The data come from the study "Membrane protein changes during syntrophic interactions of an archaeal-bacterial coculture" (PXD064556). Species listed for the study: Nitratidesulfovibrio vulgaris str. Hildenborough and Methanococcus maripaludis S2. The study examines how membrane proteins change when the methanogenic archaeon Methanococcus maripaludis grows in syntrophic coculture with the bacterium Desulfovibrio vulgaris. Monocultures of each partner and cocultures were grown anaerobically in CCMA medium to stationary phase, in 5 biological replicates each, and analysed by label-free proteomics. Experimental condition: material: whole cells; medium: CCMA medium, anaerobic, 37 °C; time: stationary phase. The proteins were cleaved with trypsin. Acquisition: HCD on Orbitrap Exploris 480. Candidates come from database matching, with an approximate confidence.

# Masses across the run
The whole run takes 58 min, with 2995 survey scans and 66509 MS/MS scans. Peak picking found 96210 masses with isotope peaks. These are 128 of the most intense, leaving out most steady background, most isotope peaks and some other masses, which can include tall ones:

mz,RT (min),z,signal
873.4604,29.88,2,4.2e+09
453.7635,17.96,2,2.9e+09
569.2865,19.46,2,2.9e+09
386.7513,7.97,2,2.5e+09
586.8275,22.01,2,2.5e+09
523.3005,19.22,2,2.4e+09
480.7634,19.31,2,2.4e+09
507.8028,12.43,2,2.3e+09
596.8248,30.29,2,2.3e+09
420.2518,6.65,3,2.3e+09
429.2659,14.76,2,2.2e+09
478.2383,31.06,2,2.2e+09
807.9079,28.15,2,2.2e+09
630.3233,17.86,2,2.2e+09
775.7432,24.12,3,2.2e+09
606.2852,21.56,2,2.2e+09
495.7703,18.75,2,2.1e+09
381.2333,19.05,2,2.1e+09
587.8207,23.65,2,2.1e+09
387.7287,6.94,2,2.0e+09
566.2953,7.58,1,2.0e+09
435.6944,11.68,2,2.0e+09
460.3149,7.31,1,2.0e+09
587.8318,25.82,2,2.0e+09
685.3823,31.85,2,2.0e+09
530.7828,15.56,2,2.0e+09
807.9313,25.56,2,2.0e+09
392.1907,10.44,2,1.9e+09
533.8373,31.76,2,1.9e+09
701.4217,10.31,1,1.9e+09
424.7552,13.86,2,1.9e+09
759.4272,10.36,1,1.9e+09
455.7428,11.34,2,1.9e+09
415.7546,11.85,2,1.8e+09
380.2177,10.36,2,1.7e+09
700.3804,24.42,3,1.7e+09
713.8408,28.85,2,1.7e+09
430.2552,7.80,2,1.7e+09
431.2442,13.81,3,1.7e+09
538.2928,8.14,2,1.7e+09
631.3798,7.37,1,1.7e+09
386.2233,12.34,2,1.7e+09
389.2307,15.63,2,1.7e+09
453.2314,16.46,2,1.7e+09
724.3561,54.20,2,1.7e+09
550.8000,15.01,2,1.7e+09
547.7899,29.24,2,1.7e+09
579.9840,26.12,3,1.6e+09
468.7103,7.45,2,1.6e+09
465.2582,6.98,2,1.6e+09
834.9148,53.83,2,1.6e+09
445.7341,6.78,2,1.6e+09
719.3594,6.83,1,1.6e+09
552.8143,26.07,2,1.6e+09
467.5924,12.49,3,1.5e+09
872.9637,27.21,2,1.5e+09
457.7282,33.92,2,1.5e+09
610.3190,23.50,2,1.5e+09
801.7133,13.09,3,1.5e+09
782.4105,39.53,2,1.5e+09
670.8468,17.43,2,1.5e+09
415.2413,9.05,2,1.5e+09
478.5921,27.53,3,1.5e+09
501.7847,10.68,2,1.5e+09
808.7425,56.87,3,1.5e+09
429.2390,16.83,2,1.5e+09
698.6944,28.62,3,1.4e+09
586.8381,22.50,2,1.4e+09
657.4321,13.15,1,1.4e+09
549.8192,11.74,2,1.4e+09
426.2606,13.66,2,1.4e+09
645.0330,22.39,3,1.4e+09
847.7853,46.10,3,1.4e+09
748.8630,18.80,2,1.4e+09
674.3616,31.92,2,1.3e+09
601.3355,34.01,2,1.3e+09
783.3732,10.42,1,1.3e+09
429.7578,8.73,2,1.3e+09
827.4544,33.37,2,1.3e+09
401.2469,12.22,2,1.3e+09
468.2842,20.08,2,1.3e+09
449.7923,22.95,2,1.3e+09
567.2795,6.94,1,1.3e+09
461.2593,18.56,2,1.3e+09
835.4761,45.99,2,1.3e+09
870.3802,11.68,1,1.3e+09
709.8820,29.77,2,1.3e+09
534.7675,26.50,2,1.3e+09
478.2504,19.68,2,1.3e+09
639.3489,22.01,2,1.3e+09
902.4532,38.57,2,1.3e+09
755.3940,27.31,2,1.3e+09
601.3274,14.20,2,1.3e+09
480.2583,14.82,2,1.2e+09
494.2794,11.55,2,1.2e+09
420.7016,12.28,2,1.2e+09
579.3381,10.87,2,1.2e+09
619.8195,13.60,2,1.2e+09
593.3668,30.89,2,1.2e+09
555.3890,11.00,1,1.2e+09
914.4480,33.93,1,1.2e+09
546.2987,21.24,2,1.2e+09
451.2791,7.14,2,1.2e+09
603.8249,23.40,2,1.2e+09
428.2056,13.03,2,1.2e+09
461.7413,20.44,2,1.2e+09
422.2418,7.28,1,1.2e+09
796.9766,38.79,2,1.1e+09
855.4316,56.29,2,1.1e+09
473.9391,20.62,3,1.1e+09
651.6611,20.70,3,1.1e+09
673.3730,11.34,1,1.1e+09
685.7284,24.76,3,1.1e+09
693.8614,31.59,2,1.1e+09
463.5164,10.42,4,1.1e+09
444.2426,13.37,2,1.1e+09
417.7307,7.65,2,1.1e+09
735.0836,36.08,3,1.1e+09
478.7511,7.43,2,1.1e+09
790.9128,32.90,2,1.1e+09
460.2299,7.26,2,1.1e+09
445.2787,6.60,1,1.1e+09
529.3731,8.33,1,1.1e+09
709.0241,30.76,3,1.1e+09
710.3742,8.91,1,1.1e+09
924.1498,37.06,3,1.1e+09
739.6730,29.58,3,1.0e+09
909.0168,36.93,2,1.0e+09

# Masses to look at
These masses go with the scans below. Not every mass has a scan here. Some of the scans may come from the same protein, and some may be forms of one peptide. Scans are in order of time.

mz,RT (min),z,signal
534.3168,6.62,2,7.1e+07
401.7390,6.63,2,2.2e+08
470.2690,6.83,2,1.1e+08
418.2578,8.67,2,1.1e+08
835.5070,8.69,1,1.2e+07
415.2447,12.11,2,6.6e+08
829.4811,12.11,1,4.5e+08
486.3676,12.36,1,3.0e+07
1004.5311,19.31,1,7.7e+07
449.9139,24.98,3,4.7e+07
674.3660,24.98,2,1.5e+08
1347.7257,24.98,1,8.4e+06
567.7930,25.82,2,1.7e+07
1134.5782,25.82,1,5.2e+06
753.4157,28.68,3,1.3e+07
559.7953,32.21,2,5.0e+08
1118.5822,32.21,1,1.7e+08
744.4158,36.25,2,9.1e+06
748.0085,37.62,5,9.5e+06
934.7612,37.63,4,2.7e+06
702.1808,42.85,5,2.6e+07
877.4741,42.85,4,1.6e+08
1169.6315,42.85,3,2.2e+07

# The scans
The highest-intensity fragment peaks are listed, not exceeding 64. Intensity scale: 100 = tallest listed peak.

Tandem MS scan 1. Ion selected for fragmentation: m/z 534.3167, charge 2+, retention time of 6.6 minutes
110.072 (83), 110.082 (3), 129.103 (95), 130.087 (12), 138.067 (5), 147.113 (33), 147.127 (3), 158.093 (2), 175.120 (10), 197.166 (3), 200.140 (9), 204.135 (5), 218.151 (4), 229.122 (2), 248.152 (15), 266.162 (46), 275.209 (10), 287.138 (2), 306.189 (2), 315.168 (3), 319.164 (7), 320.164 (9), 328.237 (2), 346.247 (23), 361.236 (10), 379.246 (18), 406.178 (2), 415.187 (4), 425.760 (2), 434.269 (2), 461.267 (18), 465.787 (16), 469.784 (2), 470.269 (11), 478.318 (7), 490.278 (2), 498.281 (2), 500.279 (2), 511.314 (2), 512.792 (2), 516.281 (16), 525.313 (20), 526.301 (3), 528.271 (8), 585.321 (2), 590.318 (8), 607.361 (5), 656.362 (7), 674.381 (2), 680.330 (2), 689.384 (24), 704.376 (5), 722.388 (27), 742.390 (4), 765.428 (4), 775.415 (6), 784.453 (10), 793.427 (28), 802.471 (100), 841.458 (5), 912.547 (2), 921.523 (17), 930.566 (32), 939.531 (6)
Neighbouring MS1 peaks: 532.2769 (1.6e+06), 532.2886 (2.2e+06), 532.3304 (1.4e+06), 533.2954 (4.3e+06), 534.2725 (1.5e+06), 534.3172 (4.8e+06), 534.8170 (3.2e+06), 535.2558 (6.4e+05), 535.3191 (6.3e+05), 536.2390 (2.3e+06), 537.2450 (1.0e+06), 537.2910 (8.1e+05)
Fragment ions: 147.113 y1 +K | 275.209 y2 +K | 346.247 y3 +A | 590.318 y5 +ED | 689.384 y6 +V | 802.471 y7 +I | 930.566 y8 +K | 465.787 y8++ | 266.162 b2 +HK | 379.246 b3 +I | 478.318 b4 +V | 607.361 b5 +E | 722.388 b6 +D | 793.427 b7 +A | 921.523 b8 +K | 129.103 y1-H2O | 130.087 y1-NH3 | 328.237 y3-H2O | 784.453 y7-H2O | 912.547 y8-H2O | 248.152 b2-H2O | 361.236 b3-H2O | 704.376 b6-H2O | 775.415 b7-H2O | 765.428 a7 | 525.313 prec-H2O++ | 200.140 int(AK) | 315.168 int(DAK) | 415.187 int(VEDA) | 110.072 immonium H
Suggested sequence: HKIVEDAKK (prob. 0.99)
Source protein: Tetrahydromethanopterin S-methyltransferase subunit H (mtrH, Q6LWY7, Methanococcus maripaludis)

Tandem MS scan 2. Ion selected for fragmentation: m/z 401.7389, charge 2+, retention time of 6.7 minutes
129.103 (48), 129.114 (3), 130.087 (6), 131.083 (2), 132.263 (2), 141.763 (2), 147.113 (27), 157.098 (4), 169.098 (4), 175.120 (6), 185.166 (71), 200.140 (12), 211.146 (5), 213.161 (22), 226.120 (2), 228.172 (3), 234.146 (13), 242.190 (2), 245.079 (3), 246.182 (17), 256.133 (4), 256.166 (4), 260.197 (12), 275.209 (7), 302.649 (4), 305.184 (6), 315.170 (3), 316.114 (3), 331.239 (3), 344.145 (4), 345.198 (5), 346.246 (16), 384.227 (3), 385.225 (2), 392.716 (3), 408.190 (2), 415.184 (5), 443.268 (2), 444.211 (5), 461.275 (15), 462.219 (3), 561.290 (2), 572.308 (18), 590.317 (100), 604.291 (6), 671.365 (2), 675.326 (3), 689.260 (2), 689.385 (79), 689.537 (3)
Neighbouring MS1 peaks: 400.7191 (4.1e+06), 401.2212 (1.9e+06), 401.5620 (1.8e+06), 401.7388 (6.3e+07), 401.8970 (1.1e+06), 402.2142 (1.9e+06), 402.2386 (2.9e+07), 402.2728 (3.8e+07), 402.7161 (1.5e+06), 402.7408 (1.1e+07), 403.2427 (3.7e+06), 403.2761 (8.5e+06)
Relative to scan 1, this peptide measures about 265.16 Da lighter. The peaks in common include that scan's y1, y2, y3, y5 and y6. Moved by the same mass: scan 1's b4 to 213.161 (b2 here).
Fragment ions: 147.113 y1 +K | 275.209 y2 +K | 346.246 y3 +A | 461.275 y4 +D | 590.317 y5 +E | 689.385 y6 +V | 345.198 y6++ | 213.161 b2 +IV | 129.103 y1-H2O | 130.087 y1-NH3 | 443.268 y4-H2O | 572.308 y5-H2O | 185.166 a2 | 200.140 int(AK) | 245.079 int(ED) | 315.170 int(DAK) | 316.114 int(EDA) | 344.145 int(VED) | 415.184 int(VEDA) | 444.211 int(EDAK)
Suggested sequence: IVEDAKK (prob. 0.99)
Source protein: Tetrahydromethanopterin S-methyltransferase subunit H (mtrH, Q6LWY7, Methanococcus maripaludis)

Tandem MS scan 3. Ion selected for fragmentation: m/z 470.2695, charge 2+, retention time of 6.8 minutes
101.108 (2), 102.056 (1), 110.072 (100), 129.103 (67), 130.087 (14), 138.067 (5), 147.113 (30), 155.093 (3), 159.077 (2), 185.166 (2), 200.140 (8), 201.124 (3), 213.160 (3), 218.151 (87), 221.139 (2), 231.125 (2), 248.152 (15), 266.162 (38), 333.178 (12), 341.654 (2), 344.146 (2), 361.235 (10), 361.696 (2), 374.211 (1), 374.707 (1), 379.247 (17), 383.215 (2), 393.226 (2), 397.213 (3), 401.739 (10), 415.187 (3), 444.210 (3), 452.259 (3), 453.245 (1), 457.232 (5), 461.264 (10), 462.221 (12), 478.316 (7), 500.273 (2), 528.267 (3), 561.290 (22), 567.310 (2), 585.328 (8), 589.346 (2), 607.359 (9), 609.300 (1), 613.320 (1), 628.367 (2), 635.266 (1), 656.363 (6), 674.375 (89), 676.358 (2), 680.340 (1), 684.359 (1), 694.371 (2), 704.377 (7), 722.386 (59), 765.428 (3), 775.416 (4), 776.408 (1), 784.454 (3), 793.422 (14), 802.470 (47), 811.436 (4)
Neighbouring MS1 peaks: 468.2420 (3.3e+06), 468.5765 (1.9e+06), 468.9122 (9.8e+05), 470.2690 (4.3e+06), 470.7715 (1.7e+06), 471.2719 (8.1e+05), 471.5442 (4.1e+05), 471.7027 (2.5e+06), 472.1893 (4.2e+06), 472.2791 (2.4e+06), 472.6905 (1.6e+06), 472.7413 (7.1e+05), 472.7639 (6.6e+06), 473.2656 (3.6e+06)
Against scan 1, this peptide measures about 128.09 Da lighter. Recurring here: that scan's b2, b3, b4, b5, b6, b7 and y1. Shifted by that mass: that scan's y3 to 218.151 (y2 here), y5 to 462.221 (y4 here), y6 to 561.290 (y5 here), y7 to 674.375 (y6 here), y8 to 802.470 (y7 here).
Fragment ions: 147.113 y1 +K | 218.151 y2 +A | 333.178 y3 +D | 462.221 y4 +E | 561.290 y5 +V | 674.375 y6 +I | 802.470 y7 +K | 401.739 y7++ | 266.162 b2 +HK | 379.247 b3 +I | 478.316 b4 +V | 607.359 b5 +E | 722.386 b6 +D | 361.696 b6++ | 793.422 b7 +A | 397.213 b7++ | 129.103 y1-H2O | 130.087 y1-NH3 | 200.140 y2-H2O | 201.124 y2-NH3 | 444.210 y4-H2O | 656.363 y6-H2O | 784.454 y7-H2O | 393.226 y7-NH3++ | 248.152 b2-H2O | 361.235 b3-H2O | 589.346 b5-H2O | 704.377 b6-H2O | 775.416 b7-H2O | 765.428 a7 | 461.264 prec-H2O++ | 185.166 int(IV-CO) | 213.160 int(IV) | 344.146 int(VED) | 415.187 int(VEDA) | 457.232 int(IVED) | 101.108 immonium K | 102.056 immonium E | 110.072 immonium H
Suggested sequence: HKIVEDAK (prob. 0.99)
Source protein: Tetrahydromethanopterin S-methyltransferase subunit H (mtrH, Q6LWY7, Methanococcus maripaludis)

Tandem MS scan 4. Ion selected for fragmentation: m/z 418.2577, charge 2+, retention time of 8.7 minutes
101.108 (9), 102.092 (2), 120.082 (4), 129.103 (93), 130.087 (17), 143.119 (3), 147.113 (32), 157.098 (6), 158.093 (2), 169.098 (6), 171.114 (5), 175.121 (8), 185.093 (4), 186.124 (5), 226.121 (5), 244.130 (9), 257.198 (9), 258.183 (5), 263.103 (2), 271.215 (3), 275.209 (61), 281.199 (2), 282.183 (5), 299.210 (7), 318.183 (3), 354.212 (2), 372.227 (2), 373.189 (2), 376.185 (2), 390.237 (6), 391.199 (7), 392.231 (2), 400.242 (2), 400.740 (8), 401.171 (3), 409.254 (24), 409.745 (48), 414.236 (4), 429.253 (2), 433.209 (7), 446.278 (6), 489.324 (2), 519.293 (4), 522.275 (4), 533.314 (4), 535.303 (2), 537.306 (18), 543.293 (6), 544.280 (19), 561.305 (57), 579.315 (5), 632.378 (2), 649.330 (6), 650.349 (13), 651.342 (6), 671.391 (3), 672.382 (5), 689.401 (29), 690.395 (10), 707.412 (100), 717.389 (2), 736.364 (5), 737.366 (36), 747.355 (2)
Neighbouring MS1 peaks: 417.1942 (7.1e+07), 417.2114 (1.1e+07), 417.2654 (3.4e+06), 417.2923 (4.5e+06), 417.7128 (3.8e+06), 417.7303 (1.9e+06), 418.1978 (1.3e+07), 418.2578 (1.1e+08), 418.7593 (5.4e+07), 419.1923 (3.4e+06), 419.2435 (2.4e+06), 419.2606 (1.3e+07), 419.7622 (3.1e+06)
Fragment ions: 147.113 y1 +K | 275.209 y2 +K | 390.237 y3 +D | 537.306 y4 +F | 707.412 y6 +GI | 354.212 y6++ | 186.124 b2 +KG | 299.210 b3 +I | 446.278 b4 +F | 561.305 b5 +D | 689.401 b6 +K | 129.103 y1-H2O | 130.087 y1-NH3 | 257.198 y2-H2O | 258.183 y2-NH3 | 372.227 y3-H2O | 519.293 y4-H2O | 632.378 y5-H2O | 169.098 b2-NH3 | 281.199 b3-H2O | 282.183 b3-NH3 | 429.253 b4-NH3 | 543.293 b5-H2O | 544.280 b5-NH3 | 671.391 b6-H2O | 101.108 a1 | 271.215 a3 | 533.314 a5 | 409.254 prec-H2O++ | 409.745 prec-NH3++ | 143.119 int(GI-CO) | 171.114 int(GI) | 244.130 int(DK) | 263.103 int(FD) | 318.183 int(GIF) | 391.199 int(FDK) | 433.209 int(GIFD) | 120.082 immonium F
Suggested sequence: KGIFDKK (prob. 0.99)
Source protein: Tetrahydromethanopterin S-methyltransferase subunit H (mtrH, Q6LWY7, Methanococcus maripaludis)

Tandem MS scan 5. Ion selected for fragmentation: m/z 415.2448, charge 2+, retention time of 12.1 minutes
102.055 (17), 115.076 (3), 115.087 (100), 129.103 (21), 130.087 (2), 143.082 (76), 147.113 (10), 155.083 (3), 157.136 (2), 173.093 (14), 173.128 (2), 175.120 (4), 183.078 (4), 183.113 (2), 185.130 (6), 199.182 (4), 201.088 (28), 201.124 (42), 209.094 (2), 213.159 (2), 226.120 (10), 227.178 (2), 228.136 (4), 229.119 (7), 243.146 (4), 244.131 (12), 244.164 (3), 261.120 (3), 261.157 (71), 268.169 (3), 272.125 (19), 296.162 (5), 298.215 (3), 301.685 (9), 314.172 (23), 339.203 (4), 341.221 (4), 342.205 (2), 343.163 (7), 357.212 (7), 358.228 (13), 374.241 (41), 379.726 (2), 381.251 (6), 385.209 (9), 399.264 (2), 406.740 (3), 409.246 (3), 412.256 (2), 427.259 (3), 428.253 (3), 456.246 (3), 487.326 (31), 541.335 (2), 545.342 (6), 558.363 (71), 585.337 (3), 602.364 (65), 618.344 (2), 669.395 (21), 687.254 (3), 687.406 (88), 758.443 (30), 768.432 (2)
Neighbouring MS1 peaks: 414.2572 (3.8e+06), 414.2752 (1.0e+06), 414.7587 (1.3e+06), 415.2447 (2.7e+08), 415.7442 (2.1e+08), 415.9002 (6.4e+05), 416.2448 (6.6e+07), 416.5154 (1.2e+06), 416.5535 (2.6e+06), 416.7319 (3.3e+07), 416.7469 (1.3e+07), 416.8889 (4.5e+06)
Fragment ions: 147.113 y1 +K | 261.157 y2 +N | 374.241 y3 +I | 487.326 y4 +L | 244.164 y4++ | 558.363 y5 +A | 687.406 y6 +E | 758.443 y7 +A | 379.726 y7++ | 143.082 b2 +AA | 272.125 b3 +E | 343.163 b4 +A | 456.246 b5 +L | 129.103 y1-H2O | 130.087 y1-NH3 | 243.146 y2-H2O | 357.212 y3-NH3 | 541.335 y5-NH3 | 669.395 y6-H2O | 115.087 a2 | 244.131 a3 | 428.253 a5 | 157.136 int(AL-CO) | 173.093 int(AE-CO) | 183.078 int(AE-H2O) | 185.130 int(AL) | 199.182 int(LI-CO) | 201.088 int(AE) | 227.178 int(LI) | 228.136 int(IN) | 296.162 int(EAL-H2O) | 298.215 int(ALI) | 314.172 int(EAL) | 341.221 int(LIN) | 385.209 int(AEAL) | 412.256 int(ALIN) | 427.259 int(EALI) | 102.055 immonium E
Suggested sequence: AAEALINK (prob. 0.99)
Source protein: Tetrahydromethanopterin S-methyltransferase subunit H (mtrH, Q6LWY7, Methanococcus maripaludis)

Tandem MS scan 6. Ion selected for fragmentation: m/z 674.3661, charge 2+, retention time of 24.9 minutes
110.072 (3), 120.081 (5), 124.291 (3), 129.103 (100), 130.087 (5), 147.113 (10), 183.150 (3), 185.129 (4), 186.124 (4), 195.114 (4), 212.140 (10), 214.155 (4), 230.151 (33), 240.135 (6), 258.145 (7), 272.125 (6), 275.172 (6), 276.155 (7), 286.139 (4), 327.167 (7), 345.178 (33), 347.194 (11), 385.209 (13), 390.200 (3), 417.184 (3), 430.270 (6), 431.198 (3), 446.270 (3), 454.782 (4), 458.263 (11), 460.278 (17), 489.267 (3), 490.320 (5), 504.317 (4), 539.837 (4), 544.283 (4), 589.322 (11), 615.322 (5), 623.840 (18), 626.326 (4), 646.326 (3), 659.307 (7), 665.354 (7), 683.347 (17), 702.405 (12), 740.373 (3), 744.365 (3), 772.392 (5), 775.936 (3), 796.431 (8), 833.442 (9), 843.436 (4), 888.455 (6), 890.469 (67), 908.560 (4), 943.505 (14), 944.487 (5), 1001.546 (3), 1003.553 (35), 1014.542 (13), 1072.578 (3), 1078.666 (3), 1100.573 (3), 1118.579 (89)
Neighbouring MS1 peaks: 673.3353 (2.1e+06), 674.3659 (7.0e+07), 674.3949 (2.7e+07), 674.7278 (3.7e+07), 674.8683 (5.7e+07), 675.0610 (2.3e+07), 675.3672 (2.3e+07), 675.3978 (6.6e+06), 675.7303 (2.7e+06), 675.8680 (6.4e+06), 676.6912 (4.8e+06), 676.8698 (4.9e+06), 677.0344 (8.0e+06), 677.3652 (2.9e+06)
Fragment ions: 147.113 y1 +K | 276.155 y2 +E | 347.194 y3 +A | 460.278 y4 +L | 589.322 y5 +E | 702.405 y6 +L | 833.442 y7 +M | 890.469 y8 +G | 1003.553 y9 +I | 1118.579 y10 +D | 623.840 y11++ +K | 230.151 b2 +TK | 345.178 b3 +D | 458.263 b4 +I | 646.326 b6 +GM | 888.455 b8 +LE | 1001.546 b9 +L | 1072.578 b10 +A | 129.103 y1-H2O | 130.087 y1-NH3 | 258.145 y2-H2O | 1100.573 y10-H2O | 615.322 y11-NH3++ | 212.140 b2-H2O | 327.167 b3-H2O | 430.270 a4 | 665.354 prec-H2O++ | 185.129 int(LA) | 286.139 int(DIG) | 417.184 int(DIGM) | 431.198 int(GMLE)
Suggested sequence: TKDIGMLELAEK (prob. 0.99)
Source protein: Tetrahydromethanopterin S-methyltransferase subunit H (mtrH, Q6LWY7, Methanococcus maripaludis)

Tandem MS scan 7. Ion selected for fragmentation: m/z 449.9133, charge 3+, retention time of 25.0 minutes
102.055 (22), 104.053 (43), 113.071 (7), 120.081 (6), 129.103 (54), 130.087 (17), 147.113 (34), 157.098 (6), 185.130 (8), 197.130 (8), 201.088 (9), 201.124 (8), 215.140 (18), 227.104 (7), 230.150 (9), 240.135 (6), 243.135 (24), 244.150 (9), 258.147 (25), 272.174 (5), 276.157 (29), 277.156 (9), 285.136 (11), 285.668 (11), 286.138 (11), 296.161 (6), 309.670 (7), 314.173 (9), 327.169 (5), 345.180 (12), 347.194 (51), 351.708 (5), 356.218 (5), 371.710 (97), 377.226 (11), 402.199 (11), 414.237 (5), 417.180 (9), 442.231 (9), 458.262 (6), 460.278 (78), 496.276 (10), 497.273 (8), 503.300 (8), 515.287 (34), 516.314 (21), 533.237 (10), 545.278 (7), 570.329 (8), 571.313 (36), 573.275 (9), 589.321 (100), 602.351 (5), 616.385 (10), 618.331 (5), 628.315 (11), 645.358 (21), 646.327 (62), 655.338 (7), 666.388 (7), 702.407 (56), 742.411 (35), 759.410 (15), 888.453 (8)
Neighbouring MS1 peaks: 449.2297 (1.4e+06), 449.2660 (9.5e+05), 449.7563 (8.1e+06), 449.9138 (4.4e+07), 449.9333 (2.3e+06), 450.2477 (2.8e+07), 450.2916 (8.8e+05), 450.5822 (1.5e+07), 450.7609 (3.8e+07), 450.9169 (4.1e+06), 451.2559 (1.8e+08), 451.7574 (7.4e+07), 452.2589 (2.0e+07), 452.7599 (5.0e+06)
The same neutral mass as scan 6, in a different charge state and at about the same time. Recurring here: scan 6's b6, b8, y1, y2, y3, y4, y5 and y6.
Fragment ions: 147.113 y1 +K | 276.157 y2 +E | 347.194 y3 +A | 460.278 y4 +L | 589.321 y5 +E | 702.407 y6 +L | 351.708 y6++ | 230.150 b2 +TK | 345.180 b3 +D | 458.262 b4 +I | 515.287 b5 +G | 258.147 b5++ | 646.327 b6 +M | 759.410 b7 +L | 888.453 b8 +E | 129.103 y1-H2O | 130.087 y1-NH3 | 571.313 y5-H2O | 327.169 b3-H2O | 497.273 b5-H2O | 628.315 b6-H2O | 618.331 a6 | 185.130 int(LA) | 201.088 int(AE) | 215.140 int(LE-CO) | 243.135 int(LE) | 296.161 int(ELA-H2O) | 314.173 int(ELA) | 356.218 int(LEL) | 414.237 int(KDIG) | 417.180 int(DIGM) | 102.055 immonium E | 104.053 immonium M
Suggested sequence: TKDIGMLELAEK (prob. 0.99)
Source protein: Tetrahydromethanopterin S-methyltransferase subunit H (mtrH, Q6LWY7, Methanococcus maripaludis)

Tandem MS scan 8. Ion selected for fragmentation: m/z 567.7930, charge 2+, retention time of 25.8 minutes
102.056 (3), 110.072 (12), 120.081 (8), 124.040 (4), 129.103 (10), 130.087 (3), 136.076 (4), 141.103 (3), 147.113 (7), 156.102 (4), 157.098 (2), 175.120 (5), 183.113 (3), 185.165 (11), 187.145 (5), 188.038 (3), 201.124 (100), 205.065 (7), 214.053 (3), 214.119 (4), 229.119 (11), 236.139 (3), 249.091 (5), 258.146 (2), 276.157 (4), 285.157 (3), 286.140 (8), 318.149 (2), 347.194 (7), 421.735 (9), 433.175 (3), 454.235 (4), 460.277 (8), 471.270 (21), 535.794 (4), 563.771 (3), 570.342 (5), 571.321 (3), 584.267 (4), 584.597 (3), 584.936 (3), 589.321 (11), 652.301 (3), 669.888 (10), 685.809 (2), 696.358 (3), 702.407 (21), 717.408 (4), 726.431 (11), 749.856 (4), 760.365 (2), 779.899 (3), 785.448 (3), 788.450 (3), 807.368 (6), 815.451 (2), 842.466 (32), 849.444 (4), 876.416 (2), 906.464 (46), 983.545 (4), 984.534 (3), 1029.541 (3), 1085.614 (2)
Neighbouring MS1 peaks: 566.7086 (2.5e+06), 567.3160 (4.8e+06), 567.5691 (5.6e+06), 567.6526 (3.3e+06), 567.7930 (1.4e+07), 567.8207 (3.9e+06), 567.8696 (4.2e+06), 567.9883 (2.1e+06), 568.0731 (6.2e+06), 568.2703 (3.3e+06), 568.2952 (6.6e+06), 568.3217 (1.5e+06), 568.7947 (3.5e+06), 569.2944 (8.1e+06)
Relative to scan 6, the neutral mass is about 213.15 Da lighter. Recurring here: that scan's y1, y2, y3, y4, y5 and y6. Shifted by that mass: scan 6's b6 to 433.175 (b4 here).
Fragment ions: 147.113 y1 +K | 276.157 y2 +E | 347.194 y3 +A | 460.277 y4 +L | 589.321 y5 +E | 702.407 y6 +L | 849.444 y7 +M(ox) | 906.464 y8 +G | 229.119 b2 +DI | 286.140 b3 +G | 433.175 b4 +M(ox) | 129.103 y1-H2O | 130.087 y1-NH3 | 785.448 y7-CH4SO | 842.466 y8-CH4SO | 201.124 a2 | 258.146 a3 | 535.794 prec-CH4SO++ | 205.065 int(GM(ox)) | 318.149 int(IGM(ox)) | 102.056 immonium E
Suggested sequence: DIGM(ox)LELAEK (prob. 0.99)
Source protein: Tetrahydromethanopterin S-methyltransferase subunit H (mtrH, Q6LWY7, Methanococcus maripaludis)
Apparently also in the isolation window: TM(ox)LPRPTVAFVPQAR, charge 3, m/z 567.32; its peaks: 175.120 y1 | 249.091 b2 | 471.270 y4 | 570.342 y5 | 717.408 y6 | 788.450 y7 | 1085.614 y10

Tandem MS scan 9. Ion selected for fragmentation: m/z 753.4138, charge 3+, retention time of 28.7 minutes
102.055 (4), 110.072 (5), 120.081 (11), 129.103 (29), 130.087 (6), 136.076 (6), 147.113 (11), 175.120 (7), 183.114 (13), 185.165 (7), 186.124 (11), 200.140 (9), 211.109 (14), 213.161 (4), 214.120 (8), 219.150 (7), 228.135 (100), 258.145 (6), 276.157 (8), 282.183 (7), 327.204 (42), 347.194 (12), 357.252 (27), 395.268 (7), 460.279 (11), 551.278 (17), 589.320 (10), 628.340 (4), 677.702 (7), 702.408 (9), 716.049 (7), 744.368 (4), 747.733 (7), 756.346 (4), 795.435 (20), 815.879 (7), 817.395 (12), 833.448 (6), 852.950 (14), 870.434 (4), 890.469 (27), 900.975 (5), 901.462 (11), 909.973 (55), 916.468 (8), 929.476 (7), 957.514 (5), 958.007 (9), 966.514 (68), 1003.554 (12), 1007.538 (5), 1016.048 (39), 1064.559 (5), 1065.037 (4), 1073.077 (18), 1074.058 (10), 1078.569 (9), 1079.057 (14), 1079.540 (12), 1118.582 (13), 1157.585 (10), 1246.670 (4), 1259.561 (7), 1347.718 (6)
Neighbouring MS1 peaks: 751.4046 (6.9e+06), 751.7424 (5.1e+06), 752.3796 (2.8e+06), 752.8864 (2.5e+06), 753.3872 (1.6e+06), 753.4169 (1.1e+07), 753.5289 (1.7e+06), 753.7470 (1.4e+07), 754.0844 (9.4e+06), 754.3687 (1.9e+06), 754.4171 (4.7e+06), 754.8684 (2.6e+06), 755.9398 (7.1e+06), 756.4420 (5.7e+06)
Against scan 7, the neutral mass is about 910.50 Da heavier. The peaks in common include that scan's y1, y2, y3, y4, y5 and y6.
Fragment ions: 147.113 y1 +K | 276.157 y2 +E | 347.194 y3 +A | 460.279 y4 +L | 589.320 y5 +E | 702.408 y6 +L | 833.448 y7 +M | 890.469 y8 +G | 1003.554 y9 +I | 1118.582 y10 +D | 1246.670 y11 +K | 1347.718 y12 +T | 795.435 y15++ +GGK | 852.950 y16++ +D | 909.973 y17++ +N | 966.514 y18++ +L | 1016.048 y19++ +V | 677.702 y19+++ | 1073.077 y20++ +N | 228.135 b2 +LN | 327.204 b3 +V | 628.340 b12++ | 129.103 y1-H2O | 130.087 y1-NH3 | 258.145 y2-H2O | 551.278 y10-NH3++ | 901.462 y17-NH3++ | 957.514 y18-H2O++ | 958.007 y18-NH3++ | 1007.538 y19-NH3++ | 1064.559 y20-NH3++ | 211.109 b2-NH3 | 200.140 a2 | 747.733 prec-NH3+++ | 185.165 int(VL-CO) | 186.124 int(GK) | 213.161 int(VL) | 214.120 int(NV) | 102.055 immonium E
Suggested sequence: LNVLNDGGKTKDIGMLELAEK (prob. 0.99)
Source protein: Tetrahydromethanopterin S-methyltransferase subunit H (mtrH, Q6LWY7, Methanococcus maripaludis)

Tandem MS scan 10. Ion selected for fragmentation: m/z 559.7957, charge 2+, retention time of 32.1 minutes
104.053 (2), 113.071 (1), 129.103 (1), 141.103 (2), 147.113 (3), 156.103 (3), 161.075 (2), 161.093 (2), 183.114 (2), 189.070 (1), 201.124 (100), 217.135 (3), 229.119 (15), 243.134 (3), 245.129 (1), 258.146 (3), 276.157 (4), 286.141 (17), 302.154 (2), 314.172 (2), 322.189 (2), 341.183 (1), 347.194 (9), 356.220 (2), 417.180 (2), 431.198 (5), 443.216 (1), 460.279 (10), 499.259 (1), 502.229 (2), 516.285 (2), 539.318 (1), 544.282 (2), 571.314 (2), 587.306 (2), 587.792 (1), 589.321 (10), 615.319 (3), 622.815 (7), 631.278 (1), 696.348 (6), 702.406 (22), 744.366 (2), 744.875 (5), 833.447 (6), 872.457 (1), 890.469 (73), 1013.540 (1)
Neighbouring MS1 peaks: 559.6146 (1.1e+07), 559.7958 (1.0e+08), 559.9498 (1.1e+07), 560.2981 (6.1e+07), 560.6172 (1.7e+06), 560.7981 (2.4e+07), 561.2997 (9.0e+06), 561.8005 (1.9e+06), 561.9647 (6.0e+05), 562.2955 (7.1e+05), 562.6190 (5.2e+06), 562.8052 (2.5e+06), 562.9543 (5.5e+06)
Against scan 8, this peptide measures about 15.99 Da lighter. Shared peaks include that scan's b2, b3, y1, y2, y3, y4, y5 and y6. Shifted by that mass: scan 8's b4 to 417.180, y7 to 833.447, y8 to 890.469.
Fragment ions: 147.113 y1 +K | 276.157 y2 +E | 347.194 y3 +A | 460.279 y4 +L | 589.321 y5 +E | 702.406 y6 +L | 833.447 y7 +M | 890.469 y8 +G | 229.119 b2 +DI | 286.141 b3 +G | 417.180 b4 +M | 129.103 y1-H2O | 571.314 y5-H2O | 872.457 y8-H2O | 201.124 a2 | 258.146 a3 | 161.075 int(GM-CO) | 189.070 int(GM) | 243.134 int(LE) | 302.154 int(IGM) | 314.172 int(ELA) | 356.220 int(LEL) | 431.198 int(GMLE) | 443.216 int(ELAE) | 104.053 immonium M
Suggested sequence: DIGMLELAEK (prob. 0.99)
Source protein: Tetrahydromethanopterin S-methyltransferase subunit H (mtrH, Q6LWY7, Methanococcus maripaludis)

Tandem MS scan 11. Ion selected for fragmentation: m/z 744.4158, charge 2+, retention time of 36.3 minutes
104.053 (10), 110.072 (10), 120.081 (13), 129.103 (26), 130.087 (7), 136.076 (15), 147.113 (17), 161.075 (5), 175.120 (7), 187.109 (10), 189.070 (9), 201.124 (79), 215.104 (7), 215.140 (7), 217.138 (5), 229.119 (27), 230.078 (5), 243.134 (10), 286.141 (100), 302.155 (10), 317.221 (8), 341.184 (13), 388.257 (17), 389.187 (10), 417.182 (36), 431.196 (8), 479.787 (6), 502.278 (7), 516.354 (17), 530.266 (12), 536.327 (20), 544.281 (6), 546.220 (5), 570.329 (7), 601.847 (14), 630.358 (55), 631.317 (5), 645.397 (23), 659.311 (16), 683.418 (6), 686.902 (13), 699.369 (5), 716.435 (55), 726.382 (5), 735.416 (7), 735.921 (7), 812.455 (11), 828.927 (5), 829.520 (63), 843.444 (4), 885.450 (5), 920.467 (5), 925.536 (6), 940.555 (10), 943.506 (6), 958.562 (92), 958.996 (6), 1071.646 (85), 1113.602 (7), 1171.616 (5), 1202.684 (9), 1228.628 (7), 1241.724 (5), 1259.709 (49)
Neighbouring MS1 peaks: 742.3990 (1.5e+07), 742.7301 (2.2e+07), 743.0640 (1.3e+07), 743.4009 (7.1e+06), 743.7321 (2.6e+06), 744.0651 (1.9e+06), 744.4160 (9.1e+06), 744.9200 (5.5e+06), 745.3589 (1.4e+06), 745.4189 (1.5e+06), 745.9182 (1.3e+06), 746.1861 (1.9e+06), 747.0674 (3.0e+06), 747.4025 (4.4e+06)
Relative to scan 10, this peptide measures about 369.24 Da heavier. Recurring here: scan 10's b2, b3, b4 and y1. Shifted by that mass: scan 10's y2 to 645.397 (y6 here), y3 to 716.435 (y7 here), y4 to 829.520 (y8 here), y5 to 958.562 (y9 here), y6 to 1071.646 (y10 here).
Fragment ions: 147.113 y1 +K | 317.221 y3 +GI | 388.257 y4 +A | 516.354 y5 +K | 645.397 y6 +E | 716.435 y7 +A | 829.520 y8 +L | 958.562 y9 +E | 479.787 y9++ | 1071.646 y10 +L | 536.327 y10++ | 1202.684 y11 +M | 601.847 y11++ | 1259.709 y12 +G | 630.358 y12++ | 686.902 y13++ +I | 229.119 b2 +DI | 286.141 b3 +G | 417.182 b4 +M | 530.266 b5 +L | 659.311 b6 +E | 1171.616 b11 | 1228.628 b12 +G | 129.103 y1-H2O | 130.087 y1-NH3 | 940.555 y9-H2O | 201.124 a2 | 389.187 a4 | 631.317 a6 | 735.416 prec-H2O++ | 161.075 int(GM-CO) | 189.070 int(GM) | 215.140 int(LE-CO) | 243.134 int(LE) | 302.155 int(IGM) | 431.196 int(GMLE) | 104.053 immonium M | 735.921 prec-H2O++ 13C
Suggested sequence: DIGMLELAEKAGIK (prob. 0.99)
Source protein: Tetrahydromethanopterin S-methyltransferase subunit H (mtrH, Q6LWY7, Methanococcus maripaludis)

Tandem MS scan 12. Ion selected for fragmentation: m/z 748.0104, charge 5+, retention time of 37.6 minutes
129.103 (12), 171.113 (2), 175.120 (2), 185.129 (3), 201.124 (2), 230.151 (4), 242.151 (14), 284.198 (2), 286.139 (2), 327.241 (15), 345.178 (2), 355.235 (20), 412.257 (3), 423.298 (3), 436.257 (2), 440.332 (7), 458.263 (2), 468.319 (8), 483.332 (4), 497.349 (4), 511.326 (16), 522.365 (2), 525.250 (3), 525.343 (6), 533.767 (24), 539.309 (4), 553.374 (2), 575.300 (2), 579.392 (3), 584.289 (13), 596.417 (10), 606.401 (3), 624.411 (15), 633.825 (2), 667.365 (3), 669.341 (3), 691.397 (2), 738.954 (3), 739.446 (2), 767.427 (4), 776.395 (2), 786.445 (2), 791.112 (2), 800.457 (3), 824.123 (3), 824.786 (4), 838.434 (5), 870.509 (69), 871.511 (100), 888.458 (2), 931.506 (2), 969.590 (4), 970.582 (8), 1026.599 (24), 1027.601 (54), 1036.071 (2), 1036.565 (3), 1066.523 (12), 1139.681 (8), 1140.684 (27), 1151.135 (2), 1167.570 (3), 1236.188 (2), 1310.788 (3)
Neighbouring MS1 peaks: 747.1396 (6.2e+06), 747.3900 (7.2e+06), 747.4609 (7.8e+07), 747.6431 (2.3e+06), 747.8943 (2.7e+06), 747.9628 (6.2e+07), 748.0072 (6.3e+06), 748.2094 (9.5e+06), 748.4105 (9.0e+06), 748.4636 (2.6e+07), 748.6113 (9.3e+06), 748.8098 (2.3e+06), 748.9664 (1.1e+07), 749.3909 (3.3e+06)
Relative to scan 7, the neutral mass is about 2388.30 Da heavier. The peaks in common include scan 7's b2, b3, b4 and b8.
Fragment ions: 175.120 y1 +R | 539.309 y5 | 667.365 y7 +GA | 838.434 y9 +GN | 1066.523 y11 +PM | 533.767 y11++ | 1167.570 y12 +T | 584.289 y12++ | 633.825 y13++ +V | 669.341 y14++ +A | 776.395 y16++ +DV | 230.151 b2 +TK | 345.178 b3 +D | 458.263 b4 +I | 888.458 b8 | 931.506 b17++ | 1036.565 b19++ +PL | 691.397 b19+++ | 767.427 b21+++ +ID | 800.457 b22+++ +V | 824.123 b23+++ +A | 525.250 y11-NH3++
Suggested sequence: TKDIGMLELAEKAGIKYPLIDVAVTPMGNGAGHAVR (prob. 0.90)
Source protein: Tetrahydromethanopterin S-methyltransferase subunit H (mtrH, Q6LWY7, Methanococcus maripaludis)
Apparently also in the isolation window: LAGLLGVPVVETVAR, charge 2, m/z 747.46; its peaks: 185.129 b2 | 242.151 b3 | 355.235 b4 | 468.319 b5 | 525.343 b6 | 624.411 b7 | 870.509 y8 | 1026.599 y10 | 1139.681 y11

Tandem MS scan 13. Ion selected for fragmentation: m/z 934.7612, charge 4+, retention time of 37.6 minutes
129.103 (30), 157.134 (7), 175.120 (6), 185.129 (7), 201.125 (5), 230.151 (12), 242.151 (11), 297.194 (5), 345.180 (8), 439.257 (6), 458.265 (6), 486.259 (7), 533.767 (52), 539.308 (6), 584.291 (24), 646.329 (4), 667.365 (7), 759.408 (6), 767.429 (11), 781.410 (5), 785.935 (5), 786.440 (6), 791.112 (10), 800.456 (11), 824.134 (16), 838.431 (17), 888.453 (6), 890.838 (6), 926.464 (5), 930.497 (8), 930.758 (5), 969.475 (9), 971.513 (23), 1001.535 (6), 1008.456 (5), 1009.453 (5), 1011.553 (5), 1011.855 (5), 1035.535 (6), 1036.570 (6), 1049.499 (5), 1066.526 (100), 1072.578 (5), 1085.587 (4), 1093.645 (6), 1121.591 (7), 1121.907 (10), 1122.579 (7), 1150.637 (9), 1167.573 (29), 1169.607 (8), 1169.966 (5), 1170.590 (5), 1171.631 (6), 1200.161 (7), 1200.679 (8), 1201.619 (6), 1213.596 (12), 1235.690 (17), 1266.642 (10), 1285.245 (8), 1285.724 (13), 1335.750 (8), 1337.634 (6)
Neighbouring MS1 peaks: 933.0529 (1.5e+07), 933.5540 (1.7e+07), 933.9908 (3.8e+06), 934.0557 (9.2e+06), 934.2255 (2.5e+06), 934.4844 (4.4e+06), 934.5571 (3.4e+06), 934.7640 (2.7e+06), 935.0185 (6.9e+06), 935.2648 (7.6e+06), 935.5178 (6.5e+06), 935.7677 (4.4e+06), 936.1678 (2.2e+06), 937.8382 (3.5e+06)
The same neutral mass as scan 12, in a different charge state and at about the same time. Recurring here: scan 12's y1, y5, y7, y9, y11, y11++, y12 and y12++.
Fragment ions: 175.120 y1 +R | 539.308 y5 | 667.365 y7 +GA | 781.410 y8 +N | 838.431 y9 +G | 969.475 y10 +M | 1066.526 y11 +P | 533.767 y11++ | 1167.573 y12 +T | 584.291 y12++ | 1266.642 y13 +V | 230.151 b2 +TK | 345.180 b3 +D | 458.265 b4 +I | 646.329 b6 +GM | 759.408 b7 +L | 888.453 b8 +E | 1001.535 b9 +L | 1072.578 b10 +A | 1201.619 b11 +E | 785.935 b15++ | 1036.570 b19++ | 1150.637 b21++ +ID | 767.429 b21+++ | 1200.161 b22++ +V | 800.456 b22+++ | 1235.690 b23++ +A | 824.134 b23+++ | 1335.750 b25++ +VT | 890.838 b25+++ | 1085.587 b32+++ | 1049.499 y11-NH3 | 930.497 prec-NH3++++ | 157.134 int(LA-CO) | 185.129 int(LA) | 201.125 int(VT) | 242.151 int(AGI) | 439.257 int(PLID) | 786.440 b15++ 13C
Suggested sequence: TKDIGMLELAEKAGIKYPLIDVAVTPMGNGAGHAVR (prob. 0.99)
Source protein: Tetrahydromethanopterin S-methyltransferase subunit H (mtrH, Q6LWY7, Methanococcus maripaludis)

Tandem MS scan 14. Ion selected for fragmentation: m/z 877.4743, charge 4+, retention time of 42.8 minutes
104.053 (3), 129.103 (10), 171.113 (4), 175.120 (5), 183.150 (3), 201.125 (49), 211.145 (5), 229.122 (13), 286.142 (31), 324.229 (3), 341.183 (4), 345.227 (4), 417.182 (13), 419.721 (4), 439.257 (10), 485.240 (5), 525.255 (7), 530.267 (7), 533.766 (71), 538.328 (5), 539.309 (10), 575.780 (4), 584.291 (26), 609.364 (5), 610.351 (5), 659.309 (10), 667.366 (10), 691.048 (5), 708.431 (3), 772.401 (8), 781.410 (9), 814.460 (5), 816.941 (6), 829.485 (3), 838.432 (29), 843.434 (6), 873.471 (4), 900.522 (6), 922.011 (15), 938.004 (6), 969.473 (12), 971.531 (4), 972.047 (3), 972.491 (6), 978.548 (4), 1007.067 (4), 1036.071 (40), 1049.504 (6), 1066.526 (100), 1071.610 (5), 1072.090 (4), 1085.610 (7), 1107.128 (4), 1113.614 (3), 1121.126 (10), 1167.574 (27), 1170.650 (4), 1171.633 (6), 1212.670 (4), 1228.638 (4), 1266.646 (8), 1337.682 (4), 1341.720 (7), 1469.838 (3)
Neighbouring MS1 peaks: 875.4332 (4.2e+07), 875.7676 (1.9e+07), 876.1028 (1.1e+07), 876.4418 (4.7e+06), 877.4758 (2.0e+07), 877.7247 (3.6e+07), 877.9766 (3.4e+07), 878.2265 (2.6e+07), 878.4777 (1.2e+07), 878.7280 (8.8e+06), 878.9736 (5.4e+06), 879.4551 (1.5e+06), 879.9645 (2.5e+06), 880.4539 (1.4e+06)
Compared with scan 12, this peptide measures about 229.15 Da lighter. Shared peaks include scan 12's y1, y5, y7, y9, y11, y11++, y12 and y12++. Moved by the same mass, divided by the ion's charge: that scan's b4 to 229.122 (b2 here), b8 to 659.309 (b6 here), b17++ to 816.941 (b15++ here), b19++ to 922.011 (b17++ here), b21+++ to 691.048 (b19+++ here).
Fragment ions: 175.120 y1 +R | 345.227 y3 +AV | 539.309 y5 +GH | 610.351 y6 +A | 667.366 y7 +G | 781.410 y8 +N | 838.432 y9 +G | 419.721 y9++ | 969.473 y10 +M | 485.240 y10++ | 1066.526 y11 +P | 533.766 y11++ | 1167.574 y12 +T | 584.291 y12++ | 1266.646 y13 +V | 1337.682 y14 +A | 938.004 y19++ | 229.122 b2 +DI | 286.142 b3 +G | 417.182 b4 +M | 530.267 b5 +L | 659.309 b6 +E | 772.401 b7 +L | 843.434 b8 +A | 1228.638 b12 | 1341.720 b13 +I | 816.941 b15++ +KY | 922.011 b17++ +PL | 978.548 b18++ +I | 1036.071 b19++ +D | 691.048 b19+++ | 1085.610 b20++ +V | 1121.126 b21++ +A | 1170.650 b22++ +V | 814.460 b23+++ +T | 1049.504 y11-NH3 | 525.255 y11-NH3++ | 575.780 y12-NH3++ | 1212.670 b23-NH3++ | 201.125 a2 | 171.113 int(IG) | 183.150 int(PL-CO) | 211.145 int(PL) | 324.229 int(PLI) | 439.257 int(PLID) | 538.328 int(PLIDV) | 609.364 int(PLIDVA) | 104.053 immonium M
Suggested sequence: DIGMLELAEKAGIKYPLIDVAVTPMGNGAGHAVR (prob. 0.99)
Source protein: Tetrahydromethanopterin S-methyltransferase subunit H (mtrH, Q6LWY7, Methanococcus maripaludis)

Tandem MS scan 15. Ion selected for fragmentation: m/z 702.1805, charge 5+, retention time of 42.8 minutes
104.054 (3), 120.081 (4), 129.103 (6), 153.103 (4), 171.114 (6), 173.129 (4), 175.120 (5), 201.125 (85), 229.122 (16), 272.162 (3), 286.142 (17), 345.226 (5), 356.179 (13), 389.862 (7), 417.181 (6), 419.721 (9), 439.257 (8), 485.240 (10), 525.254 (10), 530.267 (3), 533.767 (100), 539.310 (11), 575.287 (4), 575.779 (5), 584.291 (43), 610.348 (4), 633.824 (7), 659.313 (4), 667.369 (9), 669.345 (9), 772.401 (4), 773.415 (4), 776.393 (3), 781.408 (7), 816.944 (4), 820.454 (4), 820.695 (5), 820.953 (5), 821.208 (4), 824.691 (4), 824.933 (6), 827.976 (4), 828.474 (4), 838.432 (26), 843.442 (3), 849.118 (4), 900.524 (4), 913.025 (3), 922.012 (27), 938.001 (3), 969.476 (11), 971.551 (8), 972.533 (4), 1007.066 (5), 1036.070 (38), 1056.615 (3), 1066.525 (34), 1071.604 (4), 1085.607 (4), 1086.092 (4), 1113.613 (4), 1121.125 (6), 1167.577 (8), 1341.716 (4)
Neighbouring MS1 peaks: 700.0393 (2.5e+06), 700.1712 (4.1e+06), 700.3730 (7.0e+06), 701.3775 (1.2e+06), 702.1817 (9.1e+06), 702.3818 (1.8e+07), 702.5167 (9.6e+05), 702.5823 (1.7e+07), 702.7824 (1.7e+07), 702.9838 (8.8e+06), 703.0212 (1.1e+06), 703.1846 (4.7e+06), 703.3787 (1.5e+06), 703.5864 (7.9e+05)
The same neutral mass as scan 14, in a different charge state and at about the same time. Shared peaks include scan 14's y9++, y10, y10++, y11, y11++, y12, y12++ and y19++.
Fragment ions: 175.120 y1 +R | 345.226 y3 +AV | 539.310 y5 +GH | 610.348 y6 +A | 667.369 y7 +G | 781.408 y8 +N | 838.432 y9 +G | 419.721 y9++ | 969.476 y10 +M | 485.240 y10++ | 1066.525 y11 +P | 533.767 y11++ | 356.179 y11+++ | 1167.577 y12 +T | 584.291 y12++ | 389.862 y12+++ | 633.824 y13++ +V | 669.345 y14++ +A | 776.393 y16++ +DV | 938.001 y19++ +PLI | 229.122 b2 +DI | 286.142 b3 +G | 417.181 b4 +M | 530.267 b5 +L | 659.313 b6 +E | 772.401 b7 +L | 843.442 b8 +A | 1341.716 b13 | 816.944 b15++ +KY | 922.012 b17++ +PL | 1036.070 b19++ +ID | 1085.607 b20++ +V | 1121.125 b21++ +A | 525.254 y11-NH3++ | 575.287 y12-H2O++ | 575.779 y12-NH3++ | 201.125 a2 | 171.114 int(IG) | 272.162 int(AVT) | 439.257 int(PLID) | 104.054 immonium M
Suggested sequence: DIGMLELAEKAGIKYPLIDVAVTPMGNGAGHAVR (prob. 0.99)
Source protein: Tetrahydromethanopterin S-methyltransferase subunit H (mtrH, Q6LWY7, Methanococcus maripaludis)

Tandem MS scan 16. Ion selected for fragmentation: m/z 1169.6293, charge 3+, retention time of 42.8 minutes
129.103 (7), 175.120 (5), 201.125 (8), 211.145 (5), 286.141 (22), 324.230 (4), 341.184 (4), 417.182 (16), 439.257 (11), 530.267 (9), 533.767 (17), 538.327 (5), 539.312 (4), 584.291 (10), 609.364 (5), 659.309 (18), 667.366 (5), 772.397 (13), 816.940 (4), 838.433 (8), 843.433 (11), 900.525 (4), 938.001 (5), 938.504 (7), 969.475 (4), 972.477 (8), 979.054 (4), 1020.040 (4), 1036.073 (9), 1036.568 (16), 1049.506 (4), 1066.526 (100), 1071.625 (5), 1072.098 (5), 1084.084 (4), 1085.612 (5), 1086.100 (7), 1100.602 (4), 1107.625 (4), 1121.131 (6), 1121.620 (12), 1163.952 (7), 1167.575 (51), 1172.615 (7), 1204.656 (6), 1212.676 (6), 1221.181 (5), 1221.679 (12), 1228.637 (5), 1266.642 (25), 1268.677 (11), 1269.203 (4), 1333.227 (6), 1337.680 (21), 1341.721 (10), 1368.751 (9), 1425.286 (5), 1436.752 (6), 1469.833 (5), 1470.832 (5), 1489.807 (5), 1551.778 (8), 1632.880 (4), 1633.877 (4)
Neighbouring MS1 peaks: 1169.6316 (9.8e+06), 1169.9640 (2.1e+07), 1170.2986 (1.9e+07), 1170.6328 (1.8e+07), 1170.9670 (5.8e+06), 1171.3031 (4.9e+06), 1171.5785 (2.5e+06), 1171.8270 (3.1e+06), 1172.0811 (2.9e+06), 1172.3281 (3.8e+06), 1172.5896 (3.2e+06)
The same neutral mass as scan 15, at another charge and at about the same time. Shared peaks include scan 15's y7, y9, y10, y11, y11++, y12, y12++ and y19++.
Fragment ions: 175.120 y1 +R | 539.312 y5 | 667.366 y7 +GA | 838.433 y9 +GN | 969.475 y10 +M | 1066.526 y11 +P | 533.767 y11++ | 1167.575 y12 +T | 584.291 y12++ | 1266.642 y13 +V | 1337.680 y14 +A | 1436.752 y15 +V | 1551.778 y16 +D | 938.001 y19++ +PLI | 286.141 b3 +DIG | 417.182 b4 +M | 530.267 b5 +L | 659.309 b6 +E | 772.397 b7 +L | 843.433 b8 +A | 972.477 b9 +E | 1228.637 b12 +KAG | 1341.721 b13 +I | 1632.880 b15 +KY | 816.940 b15++ | 1036.073 b19++ | 1085.612 b20++ +V | 1121.131 b21++ +A | 1221.181 b23++ +VT | 1049.506 y11-NH3 | 1212.676 b23-NH3++ | 201.125 a2 | 1163.952 prec-NH3+++ | 211.145 int(PL) | 324.230 int(PLI) | 439.257 int(PLID) | 538.327 int(PLIDV) | 609.364 int(PLIDVA) | 938.504 y19++ 13C | 1036.568 b19++ 13C | 1221.679 b23++ 13C | 1633.877 b15 13C
Suggested sequence: DIGMLELAEKAGIKYPLIDVAVTPMGNGAGHAVR (prob. 0.99)
Source protein: Tetrahydromethanopterin S-methyltransferase subunit H (mtrH, Q6LWY7, Methanococcus maripaludis)

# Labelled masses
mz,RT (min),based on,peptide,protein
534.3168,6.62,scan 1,HKIVEDAKK,mtrH
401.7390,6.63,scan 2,IVEDAKK,mtrH
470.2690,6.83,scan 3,HKIVEDAK,mtrH
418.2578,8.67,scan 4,KGIFDKK,mtrH
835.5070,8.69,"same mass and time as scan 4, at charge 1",KGIFDKK,mtrH
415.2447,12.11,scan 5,AAEALINK,mtrH
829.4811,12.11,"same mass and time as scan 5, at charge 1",AAEALINK,mtrH
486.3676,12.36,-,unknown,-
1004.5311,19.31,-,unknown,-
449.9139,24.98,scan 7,TKDIGMLELAEK,mtrH
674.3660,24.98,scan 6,TKDIGMLELAEK,mtrH
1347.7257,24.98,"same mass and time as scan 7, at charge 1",TKDIGMLELAEK,mtrH
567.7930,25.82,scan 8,DIGM(ox)LELAEK,mtrH
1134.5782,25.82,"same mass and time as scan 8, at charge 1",DIGM(ox)LELAEK,mtrH
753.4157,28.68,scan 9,LNVLNDGGKTKDIGMLELAEK,mtrH
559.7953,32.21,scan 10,DIGMLELAEK,mtrH
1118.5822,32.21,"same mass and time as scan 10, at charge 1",DIGMLELAEK,mtrH
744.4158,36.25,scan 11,DIGMLELAEKAGIK,mtrH
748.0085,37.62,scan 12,TKDIGMLELAEKAGIKYPLIDVAVTPMGNGAGHAVR,mtrH
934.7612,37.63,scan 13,TKDIGMLELAEKAGIKYPLIDVAVTPMGNGAGHAVR,mtrH
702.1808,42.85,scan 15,DIGMLELAEKAGIKYPLIDVAVTPMGNGAGHAVR,mtrH
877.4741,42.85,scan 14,DIGMLELAEKAGIKYPLIDVAVTPMGNGAGHAVR,mtrH
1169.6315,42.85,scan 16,DIGMLELAEKAGIKYPLIDVAVTPMGNGAGHAVR,mtrH

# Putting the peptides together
- Scans 1, 2, 3, 4, 5, 6, 7, 8, 9, 10, 11, 12, 13, 14, 15 and 16: 11 peptides of Tetrahydromethanopterin S-methyltransferase subunit H (mtrH, Q6LWY7, Methanococcus maripaludis). These scans cover residues 38-60 and 166-210 of its 319 residues.